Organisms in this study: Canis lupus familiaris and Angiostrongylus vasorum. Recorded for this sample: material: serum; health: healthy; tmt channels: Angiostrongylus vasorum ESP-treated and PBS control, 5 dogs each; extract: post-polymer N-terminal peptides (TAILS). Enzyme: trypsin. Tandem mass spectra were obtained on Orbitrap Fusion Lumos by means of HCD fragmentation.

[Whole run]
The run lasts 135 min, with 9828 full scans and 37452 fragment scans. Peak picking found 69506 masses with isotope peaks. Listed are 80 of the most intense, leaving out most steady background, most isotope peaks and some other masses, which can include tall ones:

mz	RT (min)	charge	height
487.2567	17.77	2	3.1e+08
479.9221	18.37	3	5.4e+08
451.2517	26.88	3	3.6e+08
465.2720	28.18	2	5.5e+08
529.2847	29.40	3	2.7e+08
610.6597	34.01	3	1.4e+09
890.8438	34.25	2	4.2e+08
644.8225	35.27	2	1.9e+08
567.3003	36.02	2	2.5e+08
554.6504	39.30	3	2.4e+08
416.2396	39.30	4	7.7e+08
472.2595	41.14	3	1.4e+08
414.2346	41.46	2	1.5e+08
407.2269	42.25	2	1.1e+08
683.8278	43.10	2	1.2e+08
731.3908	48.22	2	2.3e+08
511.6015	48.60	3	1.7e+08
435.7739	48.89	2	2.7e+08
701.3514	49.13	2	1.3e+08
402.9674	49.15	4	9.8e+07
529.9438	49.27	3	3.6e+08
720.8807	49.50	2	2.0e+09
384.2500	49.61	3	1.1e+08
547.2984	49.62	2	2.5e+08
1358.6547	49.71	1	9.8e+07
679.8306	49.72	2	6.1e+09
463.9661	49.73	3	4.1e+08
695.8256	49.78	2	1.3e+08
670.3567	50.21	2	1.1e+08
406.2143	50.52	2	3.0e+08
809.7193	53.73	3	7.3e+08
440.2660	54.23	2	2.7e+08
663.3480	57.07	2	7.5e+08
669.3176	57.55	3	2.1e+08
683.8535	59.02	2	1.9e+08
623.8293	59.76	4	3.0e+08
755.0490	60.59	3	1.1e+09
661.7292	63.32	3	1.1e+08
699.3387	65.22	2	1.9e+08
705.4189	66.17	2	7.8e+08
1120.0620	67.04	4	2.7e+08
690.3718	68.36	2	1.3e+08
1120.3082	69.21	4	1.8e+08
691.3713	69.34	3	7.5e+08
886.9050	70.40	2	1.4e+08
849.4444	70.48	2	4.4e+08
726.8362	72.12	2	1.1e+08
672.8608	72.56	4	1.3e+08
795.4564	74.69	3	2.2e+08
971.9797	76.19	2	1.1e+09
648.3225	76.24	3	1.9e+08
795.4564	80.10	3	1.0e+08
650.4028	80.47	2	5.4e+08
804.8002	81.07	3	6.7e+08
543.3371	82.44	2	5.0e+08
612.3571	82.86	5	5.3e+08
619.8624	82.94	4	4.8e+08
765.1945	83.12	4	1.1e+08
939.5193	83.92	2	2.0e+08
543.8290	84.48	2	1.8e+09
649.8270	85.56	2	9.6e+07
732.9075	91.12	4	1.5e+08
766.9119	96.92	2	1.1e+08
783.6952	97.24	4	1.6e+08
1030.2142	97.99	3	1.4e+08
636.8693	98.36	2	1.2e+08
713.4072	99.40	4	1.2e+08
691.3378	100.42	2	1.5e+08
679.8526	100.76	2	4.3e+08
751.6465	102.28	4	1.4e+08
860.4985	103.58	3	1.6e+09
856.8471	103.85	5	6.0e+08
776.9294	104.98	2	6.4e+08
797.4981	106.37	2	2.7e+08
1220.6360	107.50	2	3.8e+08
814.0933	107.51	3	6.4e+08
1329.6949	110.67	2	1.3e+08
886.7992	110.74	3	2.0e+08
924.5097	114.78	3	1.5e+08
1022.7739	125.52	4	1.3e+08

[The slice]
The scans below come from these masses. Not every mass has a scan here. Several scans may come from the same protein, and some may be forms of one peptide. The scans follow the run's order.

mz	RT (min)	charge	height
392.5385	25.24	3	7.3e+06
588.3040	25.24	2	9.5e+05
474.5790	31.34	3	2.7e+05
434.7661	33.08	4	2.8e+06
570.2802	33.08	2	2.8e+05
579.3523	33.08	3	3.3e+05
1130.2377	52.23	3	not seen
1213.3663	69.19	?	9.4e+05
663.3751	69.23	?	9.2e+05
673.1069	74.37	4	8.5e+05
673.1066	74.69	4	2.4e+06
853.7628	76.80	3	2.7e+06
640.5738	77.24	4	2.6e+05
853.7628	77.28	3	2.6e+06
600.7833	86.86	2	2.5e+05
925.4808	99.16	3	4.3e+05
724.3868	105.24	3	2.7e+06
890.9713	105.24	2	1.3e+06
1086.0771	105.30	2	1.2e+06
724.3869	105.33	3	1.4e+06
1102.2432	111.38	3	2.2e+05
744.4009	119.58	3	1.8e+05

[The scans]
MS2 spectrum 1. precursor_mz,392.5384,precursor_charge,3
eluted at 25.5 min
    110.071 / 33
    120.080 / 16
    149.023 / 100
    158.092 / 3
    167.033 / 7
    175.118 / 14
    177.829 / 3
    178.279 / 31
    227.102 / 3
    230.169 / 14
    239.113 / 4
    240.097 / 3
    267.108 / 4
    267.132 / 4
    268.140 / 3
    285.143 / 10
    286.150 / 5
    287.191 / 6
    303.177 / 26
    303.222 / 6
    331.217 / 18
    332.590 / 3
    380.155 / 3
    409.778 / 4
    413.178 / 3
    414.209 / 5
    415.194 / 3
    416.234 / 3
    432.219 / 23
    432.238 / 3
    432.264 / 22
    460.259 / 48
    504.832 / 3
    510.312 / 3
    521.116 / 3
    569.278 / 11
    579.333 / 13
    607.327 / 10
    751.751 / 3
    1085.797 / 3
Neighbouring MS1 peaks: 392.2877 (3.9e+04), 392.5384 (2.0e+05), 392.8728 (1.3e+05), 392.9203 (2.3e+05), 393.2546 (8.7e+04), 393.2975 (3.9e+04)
Peak annotations: Imm-H (110.071) | Imm-F (120.080) | y1-NH3 (158.092) | y1 (175.118) | cleaved tag (230.169) | internal HE-CO (239.113) | internal HE (267.108) | y4++ (285.143) | y2-NH3 (286.150) | y2 (303.177) | a1 (303.222) | b1 (331.217) | y3-H2O (414.209) | y3-NH3 (415.194) | y3 (432.219) | a2 (432.264) | b2 (460.259) | y4 (569.278) | a3 (579.333) | b3 (607.327)
Suggested sequence: [+229.1629]-TEFHEQR, confident

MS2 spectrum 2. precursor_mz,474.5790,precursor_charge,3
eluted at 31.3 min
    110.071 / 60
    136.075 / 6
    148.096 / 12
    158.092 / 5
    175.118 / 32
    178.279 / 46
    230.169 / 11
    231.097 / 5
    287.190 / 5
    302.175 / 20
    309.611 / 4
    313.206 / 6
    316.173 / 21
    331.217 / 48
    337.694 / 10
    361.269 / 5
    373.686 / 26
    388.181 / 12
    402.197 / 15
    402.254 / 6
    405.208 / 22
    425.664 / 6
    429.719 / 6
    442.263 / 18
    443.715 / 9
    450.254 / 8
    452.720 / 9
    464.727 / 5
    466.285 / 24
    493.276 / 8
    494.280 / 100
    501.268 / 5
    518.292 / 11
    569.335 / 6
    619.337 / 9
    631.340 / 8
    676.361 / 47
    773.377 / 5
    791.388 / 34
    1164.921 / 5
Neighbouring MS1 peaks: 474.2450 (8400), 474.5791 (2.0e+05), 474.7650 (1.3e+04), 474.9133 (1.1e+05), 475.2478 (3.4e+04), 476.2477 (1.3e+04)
Peak annotations: Imm-H (110.071) | Imm-Y (136.075) | y1-NH3 (158.092) | y1 (175.118) | cleaved tag (230.169) | internal TE (231.097) | b3++ (316.173) | b1 (331.217) | b4++ (373.686) | y3-NH3 (388.181) | b5++ (402.197) | y3 (405.208) | b6-H2O++ (443.715) | b6++ (452.720) | y8++ (464.727) | a2 (466.285) | b2 (494.280) | y4-NH3 (501.268) | y4 (518.292) | y5 (619.337) | b3 (631.340) | y6 (676.361) | y7-H2O (773.377) | y7 (791.388)
Suggested sequence: [+229.1629]-TYHDGTITER, confident

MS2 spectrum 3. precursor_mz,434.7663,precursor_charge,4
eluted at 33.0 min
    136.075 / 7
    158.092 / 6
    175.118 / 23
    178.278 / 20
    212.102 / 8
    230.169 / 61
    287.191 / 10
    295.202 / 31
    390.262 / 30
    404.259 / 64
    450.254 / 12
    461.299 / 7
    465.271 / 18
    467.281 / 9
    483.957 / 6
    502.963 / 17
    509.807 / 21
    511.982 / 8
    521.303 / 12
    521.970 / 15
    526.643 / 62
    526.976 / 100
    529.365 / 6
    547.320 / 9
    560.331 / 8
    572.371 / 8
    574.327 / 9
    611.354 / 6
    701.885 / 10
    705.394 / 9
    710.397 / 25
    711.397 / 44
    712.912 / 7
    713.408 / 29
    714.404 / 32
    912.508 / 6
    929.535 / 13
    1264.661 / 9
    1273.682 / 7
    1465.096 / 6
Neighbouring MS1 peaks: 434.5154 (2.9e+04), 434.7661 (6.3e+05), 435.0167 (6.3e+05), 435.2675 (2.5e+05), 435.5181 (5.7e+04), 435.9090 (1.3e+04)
Peak annotations: Imm-Y (136.075) | y1-NH3 (158.092) | y1 (175.118) | cleaved tag (230.169) | b1 (287.191) | y3++ (295.202) | b3++ (404.259) | b2 (450.254) | y6++ (465.271) | y8+++ (483.957) | b5++ (509.807) | y3-NH3 (572.371) | b6++ (574.327) | y6-NH3 (912.508) | y6 (929.535)
Suggested sequence: [+229.1629]-GYK[+229.1629]PNEGK[+229.1629]R, confident

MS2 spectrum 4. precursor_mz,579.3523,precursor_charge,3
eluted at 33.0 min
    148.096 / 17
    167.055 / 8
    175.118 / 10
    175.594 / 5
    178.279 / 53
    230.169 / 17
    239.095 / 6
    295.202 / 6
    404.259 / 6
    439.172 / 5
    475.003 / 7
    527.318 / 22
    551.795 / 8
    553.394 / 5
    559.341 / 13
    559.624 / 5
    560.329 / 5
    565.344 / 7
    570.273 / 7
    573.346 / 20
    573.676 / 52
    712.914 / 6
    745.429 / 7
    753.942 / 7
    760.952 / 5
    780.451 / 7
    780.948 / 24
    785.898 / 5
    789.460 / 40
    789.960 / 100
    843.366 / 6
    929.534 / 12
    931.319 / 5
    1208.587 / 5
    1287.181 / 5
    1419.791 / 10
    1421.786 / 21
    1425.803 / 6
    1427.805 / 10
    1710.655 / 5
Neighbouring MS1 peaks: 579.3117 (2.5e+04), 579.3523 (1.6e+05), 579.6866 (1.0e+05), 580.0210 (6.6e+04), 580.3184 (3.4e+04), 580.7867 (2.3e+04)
Peak annotations: y1 (175.118) | cleaved tag (230.169) | y3++ (295.202) | b3++ (404.259) | prec-H2O+++ (573.346) | prec-NH3+++ (573.676) | y6 (929.534)
Suggested sequence: [+229.1629]-GYK[+229.1629]PNEGK[+229.1629]R, doubtful

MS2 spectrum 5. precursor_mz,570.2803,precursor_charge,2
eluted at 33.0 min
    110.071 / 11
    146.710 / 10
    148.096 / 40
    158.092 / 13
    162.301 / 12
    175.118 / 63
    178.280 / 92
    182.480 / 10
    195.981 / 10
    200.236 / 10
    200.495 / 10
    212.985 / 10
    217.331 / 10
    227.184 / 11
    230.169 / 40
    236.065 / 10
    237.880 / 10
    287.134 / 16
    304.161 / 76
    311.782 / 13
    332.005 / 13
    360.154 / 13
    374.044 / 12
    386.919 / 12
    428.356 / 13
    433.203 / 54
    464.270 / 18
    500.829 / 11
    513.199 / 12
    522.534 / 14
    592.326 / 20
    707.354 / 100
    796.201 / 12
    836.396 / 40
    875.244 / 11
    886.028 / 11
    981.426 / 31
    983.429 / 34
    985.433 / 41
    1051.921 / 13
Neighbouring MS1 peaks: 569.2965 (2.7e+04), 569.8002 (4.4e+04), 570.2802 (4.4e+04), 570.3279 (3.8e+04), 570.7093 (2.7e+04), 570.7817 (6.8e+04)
Peak annotations: y1-NH3 (158.092) | y1 (175.118) | cleaved tag (230.169) | y2-NH3 (287.134) | y2 (304.161) | y3 (433.203) | b2 (464.270) | b3 (592.326) | b4 (707.354) | b5 (836.396)
Suggested sequence: [+229.1629]-SFQDEER, fairly confident

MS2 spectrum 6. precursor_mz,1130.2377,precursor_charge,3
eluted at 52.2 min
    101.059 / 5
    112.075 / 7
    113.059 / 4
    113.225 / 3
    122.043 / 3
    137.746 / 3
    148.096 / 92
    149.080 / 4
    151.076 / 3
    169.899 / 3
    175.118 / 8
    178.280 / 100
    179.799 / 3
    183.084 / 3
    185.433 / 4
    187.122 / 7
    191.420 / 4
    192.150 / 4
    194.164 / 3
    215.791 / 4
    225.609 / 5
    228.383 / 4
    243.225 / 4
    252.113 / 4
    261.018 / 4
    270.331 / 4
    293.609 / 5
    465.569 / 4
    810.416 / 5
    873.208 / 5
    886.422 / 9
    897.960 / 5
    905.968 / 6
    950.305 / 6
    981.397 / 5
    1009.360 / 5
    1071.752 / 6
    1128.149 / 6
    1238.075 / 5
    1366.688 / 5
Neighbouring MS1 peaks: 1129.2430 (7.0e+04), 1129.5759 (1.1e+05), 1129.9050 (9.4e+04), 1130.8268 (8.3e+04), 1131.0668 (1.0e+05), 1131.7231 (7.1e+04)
Peak annotations: -
Suggested sequence: no peptide assigned

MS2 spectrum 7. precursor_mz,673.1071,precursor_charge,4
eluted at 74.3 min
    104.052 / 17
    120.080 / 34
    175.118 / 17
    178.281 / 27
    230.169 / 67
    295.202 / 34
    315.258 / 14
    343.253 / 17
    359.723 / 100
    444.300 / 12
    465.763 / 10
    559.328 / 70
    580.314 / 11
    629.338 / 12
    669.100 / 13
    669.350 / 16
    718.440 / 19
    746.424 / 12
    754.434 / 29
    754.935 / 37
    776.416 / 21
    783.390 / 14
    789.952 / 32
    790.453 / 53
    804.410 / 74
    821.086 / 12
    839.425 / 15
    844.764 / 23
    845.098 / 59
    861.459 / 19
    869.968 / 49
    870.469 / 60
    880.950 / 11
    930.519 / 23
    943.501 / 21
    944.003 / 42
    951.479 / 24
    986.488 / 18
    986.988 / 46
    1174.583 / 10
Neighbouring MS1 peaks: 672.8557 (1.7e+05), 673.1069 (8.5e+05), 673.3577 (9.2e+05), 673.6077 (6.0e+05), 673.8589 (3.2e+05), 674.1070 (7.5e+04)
Relative to scan 3, this peptide measures about 953.36 Da heavier. Shared peaks include that scan's y1 and y3++. Moved by the same mass, divided by the ion's charge: scan 3's b5++ to 986.488 (b13++ here).
Peak annotations: Imm-M (104.052) | Imm-F (120.080) | y1 (175.118) | cleaved tag (230.169) | y3++ (295.202) | a1 (315.258) | b1 (343.253) | y4++ (359.723) | b2 (444.300) | y6++ (465.763) | b3 (559.328) | y11+++ (580.314) | y12+++ (629.338) | y4 (718.440) | y9++ (754.434) | y9++ iso1 (754.935) | a5 (776.416) | y10++ (789.952) | y10++ iso1 (790.453) | b5 (804.410) | y11-NH3++ (861.459) | y11++ (869.968) | y11++ iso1 (870.469) | y6 (930.519) | y12++ (943.501) | y12++ iso1 (944.003) | b6 (951.479) | b13++ (986.488)
Suggested sequence: [+229.1629]-ITDNMFC[+57.0215]AGYK[+229.1629]PN[+0.9840]EGK[+229.1629]R, confident

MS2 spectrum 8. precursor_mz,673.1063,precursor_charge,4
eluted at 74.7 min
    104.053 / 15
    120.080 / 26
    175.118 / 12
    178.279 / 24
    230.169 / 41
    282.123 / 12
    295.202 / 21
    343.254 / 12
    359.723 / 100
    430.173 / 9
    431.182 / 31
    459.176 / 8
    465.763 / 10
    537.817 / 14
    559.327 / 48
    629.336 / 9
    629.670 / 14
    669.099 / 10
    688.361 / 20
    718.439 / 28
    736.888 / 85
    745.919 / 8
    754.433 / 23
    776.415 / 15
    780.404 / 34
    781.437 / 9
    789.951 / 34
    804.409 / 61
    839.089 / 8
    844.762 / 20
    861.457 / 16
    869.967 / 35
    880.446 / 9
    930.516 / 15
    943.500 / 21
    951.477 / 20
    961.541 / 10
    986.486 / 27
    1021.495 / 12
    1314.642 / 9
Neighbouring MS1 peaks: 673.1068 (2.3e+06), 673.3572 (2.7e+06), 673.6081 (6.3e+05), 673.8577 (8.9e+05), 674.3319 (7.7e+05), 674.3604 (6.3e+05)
The same precursor as scan 7 and at about the same time. Shared peaks include that scan's y4++, y6, y6++, y9++, y10++, y11++, y12++ and y12+++.
Peak annotations: Imm-M (104.053) | Imm-F (120.080) | y1 (175.118) | cleaved tag (230.169) | y3++ (295.202) | b1 (343.254) | y4++ (359.723) | y6++ (465.763) | b3 (559.327) | y12+++ (629.336) | y12+++ iso1 (629.670) | y4 (718.439) | y9-NH3++ (745.919) | y9++ (754.433) | a5 (776.415) | y10-NH3++ (781.437) | y10++ (789.951) | b5 (804.409) | y11-NH3++ (861.457) | y11++ (869.967) | b11++ (880.446) | y6 (930.516) | y12++ (943.500) | b6 (951.477) | b13++ (986.486)
Suggested sequence: [+229.1629]-ITDNMFC[+57.0215]AGYK[+229.1629]PN[+0.9840]EGK[+229.1629]R, confident

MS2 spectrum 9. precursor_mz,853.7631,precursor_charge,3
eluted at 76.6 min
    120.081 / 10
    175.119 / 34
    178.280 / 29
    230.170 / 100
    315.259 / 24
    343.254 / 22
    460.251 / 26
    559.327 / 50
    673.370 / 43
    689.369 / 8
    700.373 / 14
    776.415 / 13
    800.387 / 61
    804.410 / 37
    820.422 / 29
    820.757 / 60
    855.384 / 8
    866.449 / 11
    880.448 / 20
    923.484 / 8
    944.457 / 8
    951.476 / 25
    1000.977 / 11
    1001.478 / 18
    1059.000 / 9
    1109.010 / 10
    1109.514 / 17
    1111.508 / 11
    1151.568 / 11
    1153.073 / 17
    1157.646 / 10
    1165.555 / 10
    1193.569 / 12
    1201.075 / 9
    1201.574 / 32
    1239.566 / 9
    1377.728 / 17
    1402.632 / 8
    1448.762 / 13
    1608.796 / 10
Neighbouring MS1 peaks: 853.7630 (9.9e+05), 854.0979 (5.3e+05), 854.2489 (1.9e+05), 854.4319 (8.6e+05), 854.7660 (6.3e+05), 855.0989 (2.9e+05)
Relative to scan 8, the neutral mass is about 130.13 Da lighter. Shared peaks include that scan's b1, b3, b5, b6, b11++ and y1. Moved by the same mass, divided by the ion's charge: that scan's y6 to 800.387, y9++ to 689.369.
Peak annotations: Imm-F (120.081) | y1 (175.119) | cleaved tag (230.170) | a1 (315.259) | b1 (343.254) | y3 (460.251) | b3 (559.327) | b4 (673.370) | y9++ (689.369) | a5 (776.415) | y6 (800.387) | b5 (804.410) | b11++ (880.448) | a6 (923.484) | b6 (951.476) | y14++ (1000.977) | y14++ iso1 (1001.478) | y16++ (1109.010) | y16++ iso1 (1109.514) | b7 (1111.508) | y7 (1157.646) | b9 (1239.566) | y9 (1377.728) | b10 (1402.632) | y10 (1448.762) | y11 (1608.796)
Suggested sequence: [+229.1629]-ITDNMFC[+57.0215]AGYK[+229.1629]PNEGK[+100.0160]R, fairly confident

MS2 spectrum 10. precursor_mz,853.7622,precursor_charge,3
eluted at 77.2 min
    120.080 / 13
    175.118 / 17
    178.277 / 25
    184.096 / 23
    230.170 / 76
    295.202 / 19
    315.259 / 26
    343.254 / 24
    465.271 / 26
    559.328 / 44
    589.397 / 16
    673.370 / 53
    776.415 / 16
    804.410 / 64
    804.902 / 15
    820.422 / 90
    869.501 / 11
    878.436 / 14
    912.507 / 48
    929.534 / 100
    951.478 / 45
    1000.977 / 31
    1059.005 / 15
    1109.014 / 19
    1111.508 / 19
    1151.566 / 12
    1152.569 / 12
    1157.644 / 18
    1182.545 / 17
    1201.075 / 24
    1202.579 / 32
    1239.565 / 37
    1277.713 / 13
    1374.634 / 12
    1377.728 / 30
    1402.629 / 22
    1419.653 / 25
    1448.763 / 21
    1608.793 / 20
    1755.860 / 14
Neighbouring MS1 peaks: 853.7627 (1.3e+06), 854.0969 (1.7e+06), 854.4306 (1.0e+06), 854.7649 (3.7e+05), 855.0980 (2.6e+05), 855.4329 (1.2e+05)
The same precursor as scan 9. A modification may sit on another residue here, which would move the fragments between the two sites. Shared peaks include scan 9's b10, y1, y7, y9, y10, y11, y14++ and y16++.
Peak annotations: Imm-F (120.080) | y1 (175.118) | cleaved tag (230.170) | y3++ (295.202) | a1 (315.259) | b1 (343.254) | y6++ (465.271) | b3 (559.328) | y3 (589.397) | b4 (673.370) | a5 (776.415) | b5 (804.410) | y11++ (804.902) | y12++ (878.436) | y6-NH3 (912.507) | y6 (929.534) | b6 (951.478) | y14++ (1000.977) | y16++ (1109.014) | b7 (1111.508) | y7 (1157.644) | b8 (1182.545) | b9 (1239.565) | a10 (1374.634) | y9 (1377.728) | b10 (1402.629) | y10 (1448.763) | y11 (1608.793) | y12 (1755.860)
Suggested sequence: [+229.1629]-ITDNMFC[+57.0215]AGYK[+100.0160]PNEGK[+229.1629]R, fairly confident

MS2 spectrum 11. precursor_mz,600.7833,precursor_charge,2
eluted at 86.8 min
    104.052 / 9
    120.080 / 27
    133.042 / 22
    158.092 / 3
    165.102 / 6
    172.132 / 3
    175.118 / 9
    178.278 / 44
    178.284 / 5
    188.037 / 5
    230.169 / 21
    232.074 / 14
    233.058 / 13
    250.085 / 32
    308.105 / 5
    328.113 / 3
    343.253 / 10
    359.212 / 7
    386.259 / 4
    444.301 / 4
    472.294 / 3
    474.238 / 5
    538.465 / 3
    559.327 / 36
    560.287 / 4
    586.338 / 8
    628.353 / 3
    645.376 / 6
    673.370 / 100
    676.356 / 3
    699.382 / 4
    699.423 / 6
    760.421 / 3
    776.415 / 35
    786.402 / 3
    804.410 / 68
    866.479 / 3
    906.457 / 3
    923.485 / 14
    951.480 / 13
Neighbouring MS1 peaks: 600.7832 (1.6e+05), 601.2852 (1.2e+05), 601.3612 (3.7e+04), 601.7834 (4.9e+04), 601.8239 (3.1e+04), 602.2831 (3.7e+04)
Compared with scan 10, the neutral mass is about 1358.71 Da lighter. Recurring here: that scan's b1, b3, b4, b5 and b6. Shifted by that mass: that scan's y11 to 250.085 (y2 here).
Peak annotations: Imm-M (104.052) | Imm-F (120.080) | Imm-C(cam) (133.042) | cleaved tag (230.169) | y2-H2O (232.074) | y2 (250.085) | internal FC[+57.0215] (308.105) | b1 (343.253) | b2 (444.301) | b3 (559.327) | a4 (645.376) | b4 (673.370) | a5 (776.415) | b5-H2O (786.402) | b5 (804.410) | a6 (923.485) | b6 (951.480)
Suggested sequence: [+229.1629]-ITDNMFC[+57.0215]A, confident

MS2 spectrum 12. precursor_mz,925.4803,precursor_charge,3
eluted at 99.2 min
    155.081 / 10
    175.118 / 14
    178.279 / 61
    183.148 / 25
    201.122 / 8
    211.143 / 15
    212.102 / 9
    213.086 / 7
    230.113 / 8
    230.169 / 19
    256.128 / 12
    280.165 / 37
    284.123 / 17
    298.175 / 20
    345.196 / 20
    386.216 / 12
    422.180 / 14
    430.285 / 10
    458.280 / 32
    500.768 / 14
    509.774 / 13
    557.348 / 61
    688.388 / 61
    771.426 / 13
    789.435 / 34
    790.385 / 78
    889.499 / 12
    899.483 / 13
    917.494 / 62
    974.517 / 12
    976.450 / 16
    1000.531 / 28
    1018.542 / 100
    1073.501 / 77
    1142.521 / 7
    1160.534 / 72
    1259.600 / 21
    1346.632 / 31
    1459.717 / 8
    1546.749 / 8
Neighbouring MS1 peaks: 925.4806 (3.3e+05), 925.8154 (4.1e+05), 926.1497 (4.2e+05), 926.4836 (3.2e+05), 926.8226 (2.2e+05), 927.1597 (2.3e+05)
Peak annotations: internal PG (155.081) | y1 (175.118) | internal PL-CO (183.148) | internal LS (201.122) | internal PL (211.143) | internal TQ-H2O (212.102) | internal TQ (230.113) | cleaved tag (230.169) | internal PAS (256.128) | internal PLS-H2O (280.165) | internal PGE (284.123) | internal PLS (298.175) | b1 (345.196) | y3 (422.180) | a2 (430.285) | b2 (458.280) | b3 (557.348) | b4 (688.388) | b5-H2O (771.426) | b5 (789.435) | y7 (790.385) | a6 (889.499) | b6-H2O (899.483) | b6 (917.494) | y9 (976.450) | b7-H2O (1000.531) | b7 (1018.542) | y10 (1073.501) | y11-H2O (1142.521) | y11 (1160.534) | y12 (1259.600) | y13 (1346.632) | y14 (1459.717) | y15 (1546.749)
Suggested sequence: [+229.1629]-DIVMTQTPLSLSVSPGEPASISC[+57.0215]R, confident

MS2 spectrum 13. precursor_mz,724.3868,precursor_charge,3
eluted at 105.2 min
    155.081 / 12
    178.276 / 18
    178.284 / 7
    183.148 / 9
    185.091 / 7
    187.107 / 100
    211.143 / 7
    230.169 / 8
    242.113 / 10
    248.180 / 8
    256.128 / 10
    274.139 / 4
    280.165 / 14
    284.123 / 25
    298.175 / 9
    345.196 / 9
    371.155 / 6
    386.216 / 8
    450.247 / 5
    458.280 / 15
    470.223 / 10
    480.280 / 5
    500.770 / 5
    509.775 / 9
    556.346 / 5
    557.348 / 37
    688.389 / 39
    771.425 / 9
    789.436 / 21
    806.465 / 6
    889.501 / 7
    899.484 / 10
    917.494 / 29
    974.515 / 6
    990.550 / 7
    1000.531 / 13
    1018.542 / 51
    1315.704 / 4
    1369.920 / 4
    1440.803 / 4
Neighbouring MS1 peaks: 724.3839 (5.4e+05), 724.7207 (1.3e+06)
Relative to scan 12, the neutral mass is about 603.28 Da lighter. The peaks in common include scan 12's b1, b2, b3, b4, b5, b6 and b7. Shifted by that mass: that scan's y7 to 187.107 (y2 here), y10 to 470.223 (y5 here).
Peak annotations: internal PG (155.081) | internal PL-CO (183.148) | internal SP (185.091) | y2 (187.107) | internal PL (211.143) | cleaved tag (230.169) | internal SPG (242.113) | internal SVS-H2O (256.128) | internal SVS (274.139) | internal PLS-H2O (280.165) | internal PGE (284.123) | internal PLS (298.175) | b1 (345.196) | internal SPGE (371.155) | b2 (458.280) | y5 (470.223) | b3 (557.348) | b4 (688.389) | b5-H2O (771.425) | b5 (789.436) | a6 (889.501) | b6-H2O (899.484) | b6 (917.494) | a7 (990.550) | b7-H2O (1000.531) | b7 (1018.542) | b10 (1315.704)
Suggested sequence: [+229.1629]-DIVMTQTPLSLSVSPGEPA, confident

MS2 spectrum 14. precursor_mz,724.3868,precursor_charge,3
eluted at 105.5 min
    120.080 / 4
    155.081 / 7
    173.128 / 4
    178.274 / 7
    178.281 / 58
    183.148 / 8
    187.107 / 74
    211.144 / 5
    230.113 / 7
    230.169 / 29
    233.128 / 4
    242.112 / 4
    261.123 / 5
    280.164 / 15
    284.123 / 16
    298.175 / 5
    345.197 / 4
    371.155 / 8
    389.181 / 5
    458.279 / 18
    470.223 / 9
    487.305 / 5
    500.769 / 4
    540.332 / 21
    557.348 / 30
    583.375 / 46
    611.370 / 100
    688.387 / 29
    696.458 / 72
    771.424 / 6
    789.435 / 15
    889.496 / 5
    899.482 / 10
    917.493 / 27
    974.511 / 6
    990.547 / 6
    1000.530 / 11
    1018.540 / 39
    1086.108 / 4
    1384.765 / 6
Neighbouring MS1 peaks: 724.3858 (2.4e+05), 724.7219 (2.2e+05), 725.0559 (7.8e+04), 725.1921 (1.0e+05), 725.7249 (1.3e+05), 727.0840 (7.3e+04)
The same precursor as scan 13 and at about the same time. Shared peaks include scan 13's b2, b3, b4, b5, b6, b7, y2 and y5.
Peak annotations: y2 (187.107) | cleaved tag (230.169) | internal SPG (242.112) | internal PLS-H2O (280.164) | internal PGE (284.123) | internal PLS (298.175) | b1 (345.197) | internal SPGE (371.155) | b2 (458.279) | y5 (470.223) | b3 (557.348) | b4 (688.387) | b5-H2O (771.424) | b5 (789.435) | a6 (889.496) | b6-H2O (899.482) | b6 (917.493) | a7 (990.547) | b7-H2O (1000.530) | b7 (1018.540)
Suggested sequence: [+229.1629]-DIVMTQTPLSLSVSPGEPA, confident

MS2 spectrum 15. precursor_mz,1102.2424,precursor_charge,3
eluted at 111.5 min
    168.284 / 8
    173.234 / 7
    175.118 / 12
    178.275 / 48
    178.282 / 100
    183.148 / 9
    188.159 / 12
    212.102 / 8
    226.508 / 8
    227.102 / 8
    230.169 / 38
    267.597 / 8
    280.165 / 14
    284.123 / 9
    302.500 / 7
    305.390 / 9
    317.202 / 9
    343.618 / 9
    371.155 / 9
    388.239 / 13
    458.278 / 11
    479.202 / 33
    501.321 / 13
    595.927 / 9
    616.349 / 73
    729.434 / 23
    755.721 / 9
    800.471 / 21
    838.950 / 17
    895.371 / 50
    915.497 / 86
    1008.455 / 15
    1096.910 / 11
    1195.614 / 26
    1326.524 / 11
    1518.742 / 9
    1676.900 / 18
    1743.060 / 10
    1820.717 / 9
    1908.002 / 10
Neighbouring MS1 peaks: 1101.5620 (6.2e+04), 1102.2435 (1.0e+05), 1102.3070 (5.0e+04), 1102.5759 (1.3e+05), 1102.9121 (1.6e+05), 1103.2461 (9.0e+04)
Peak annotations: y1 (175.118) | internal PE (227.102) | cleaved tag (230.169) | internal ADP (284.123) | b1 (317.202) | y6++ (371.155) | b2 (388.239) | y4 (479.202) | b3 (501.321) | b4 (616.349) | b5 (729.434) | b6 (800.471) | y13++ (838.950) | y8 (895.371) | b7 (915.497) | y9 (1008.455) | y20++ (1195.614) | y13 (1676.900)
Suggested sequence: [+229.1629]-SALDIADPEGSLTEPLTK[+229.1629]LPGFDSC[+57.0215]GR, confident

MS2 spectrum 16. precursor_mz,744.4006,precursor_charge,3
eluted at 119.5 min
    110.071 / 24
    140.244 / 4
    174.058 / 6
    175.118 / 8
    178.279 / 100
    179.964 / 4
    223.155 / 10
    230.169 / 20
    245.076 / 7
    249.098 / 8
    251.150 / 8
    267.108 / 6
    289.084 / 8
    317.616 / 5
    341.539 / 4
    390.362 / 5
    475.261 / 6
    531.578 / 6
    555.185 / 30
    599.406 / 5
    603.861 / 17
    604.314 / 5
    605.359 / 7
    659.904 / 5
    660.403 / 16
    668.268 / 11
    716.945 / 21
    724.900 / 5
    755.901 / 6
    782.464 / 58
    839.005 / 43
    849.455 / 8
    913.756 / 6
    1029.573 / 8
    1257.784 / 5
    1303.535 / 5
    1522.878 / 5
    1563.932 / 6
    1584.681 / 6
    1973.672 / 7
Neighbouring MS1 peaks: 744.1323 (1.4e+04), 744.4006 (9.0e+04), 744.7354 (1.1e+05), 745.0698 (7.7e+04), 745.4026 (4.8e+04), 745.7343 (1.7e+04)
Peak annotations: Imm-H (110.071) | b1 (174.058) | y1 (175.118) | internal HL-CO (223.155) | cleaved tag (230.169) | internal DE (245.076) | internal EH-H2O (249.098) | internal HL (251.150) | internal EH (267.108) | b2 (289.084) | y4 (475.261) | b4 (555.185) | internal LK[+229.1629]Q (599.406) | y8++ (603.861) | y13+++ (605.359) | y9++ (660.403) | b5 (668.268) | y10++ (716.945) | b10++ (755.901) | y11++ (782.464) | y12++ (839.005) | y7 (849.455) | y15++ (1029.573) | y11 (1563.932)
Suggested sequence: [+42.0106]-MDEHLMLLK[+229.1629]QFVSNVR, confident

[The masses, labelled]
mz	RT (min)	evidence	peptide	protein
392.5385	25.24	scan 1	[+229.1629]-TEFHEQR	Factor VII-activating protease (A0A8C0TDB5)
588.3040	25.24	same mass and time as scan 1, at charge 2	[+229.1629]-TEFHEQR	Factor VII-activating protease (A0A8C0TDB5)
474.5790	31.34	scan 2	[+229.1629]-TYHDGTITER	CFD
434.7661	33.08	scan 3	[+229.1629]-GYK[+229.1629]PNEGK[+229.1629]R	Prothrombin (A0A8C0PX10)
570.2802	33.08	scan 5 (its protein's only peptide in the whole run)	[+229.1629]-SFQDEER	Tropomyosin (G0KUS4) (rests on one peptide)
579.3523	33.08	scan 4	[+229.1629]-GYK[+229.1629]PNEGK[+229.1629]R (only a guess)	Prothrombin (A0A8C0PX10), if the peptide is right
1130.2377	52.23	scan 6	unlabelled	-
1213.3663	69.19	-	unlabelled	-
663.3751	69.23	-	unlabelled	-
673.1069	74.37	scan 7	[+229.1629]-ITDNMFC[+57.0215]AGYK[+229.1629]PN[+0.9840]EGK[+229.1629]R	Prothrombin (A0A8C0PX10)
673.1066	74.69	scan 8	[+229.1629]-ITDNMFC[+57.0215]AGYK[+229.1629]PN[+0.9840]EGK[+229.1629]R	Prothrombin (A0A8C0PX10)
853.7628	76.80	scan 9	[+229.1629]-ITDNMFC[+57.0215]AGYK[+229.1629]PNEGK[+100.0160]R	Prothrombin (A0A8C0PX10)
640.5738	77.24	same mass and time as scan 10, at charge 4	[+229.1629]-ITDNMFC[+57.0215]AGYK[+100.0160]PNEGK[+229.1629]R	Prothrombin (A0A8C0PX10)
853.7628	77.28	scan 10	[+229.1629]-ITDNMFC[+57.0215]AGYK[+100.0160]PNEGK[+229.1629]R	Prothrombin (A0A8C0PX10)
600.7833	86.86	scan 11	[+229.1629]-ITDNMFC[+57.0215]A	Prothrombin (A0A8C0PX10)
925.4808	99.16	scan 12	[+229.1629]-DIVMTQTPLSLSVSPGEPASISC[+57.0215]R	Ig kappa chain V region GOM (P01618)
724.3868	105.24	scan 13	[+229.1629]-DIVMTQTPLSLSVSPGEPA	Ig kappa chain V region GOM (P01618)
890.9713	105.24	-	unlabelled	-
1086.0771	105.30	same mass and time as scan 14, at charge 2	[+229.1629]-DIVMTQTPLSLSVSPGEPA	Ig kappa chain V region GOM (P01618)
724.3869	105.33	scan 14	[+229.1629]-DIVMTQTPLSLSVSPGEPA	Ig kappa chain V region GOM (P01618)
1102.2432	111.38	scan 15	[+229.1629]-SALDIADPEGSLTEPLTK[+229.1629]LPGFDSC[+57.0215]GR	Factor VII-activating protease (A0A8C0TDB5)
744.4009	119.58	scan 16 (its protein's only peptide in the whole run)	[+42.0106]-MDEHLMLLK[+229.1629]QFVSNVR	TPR_REGION domain-containing protein (A0A0K0CXF8) (rests on one peptide)

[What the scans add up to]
- Scans 1 and 15: 2 peptides of Factor VII-activating protease (A0A8C0TDB5, Canis lupus). These scans cover residues 275-301 and 380-386 of its 557 residues.
- Scans 3, 7, 8, 9, 10 and 11: 3 peptides of Prothrombin (F2, A0A8C0PX10, Canis lupus). These scans cover residues 543-559 of its 621 residues. Scan 4 may belong here too.
- Scans 12, 13 and 14: 2 peptides of Ig kappa chain V region GOM (P01618, Canis lupus). These scans cover residues 1-24 of its 108 residues.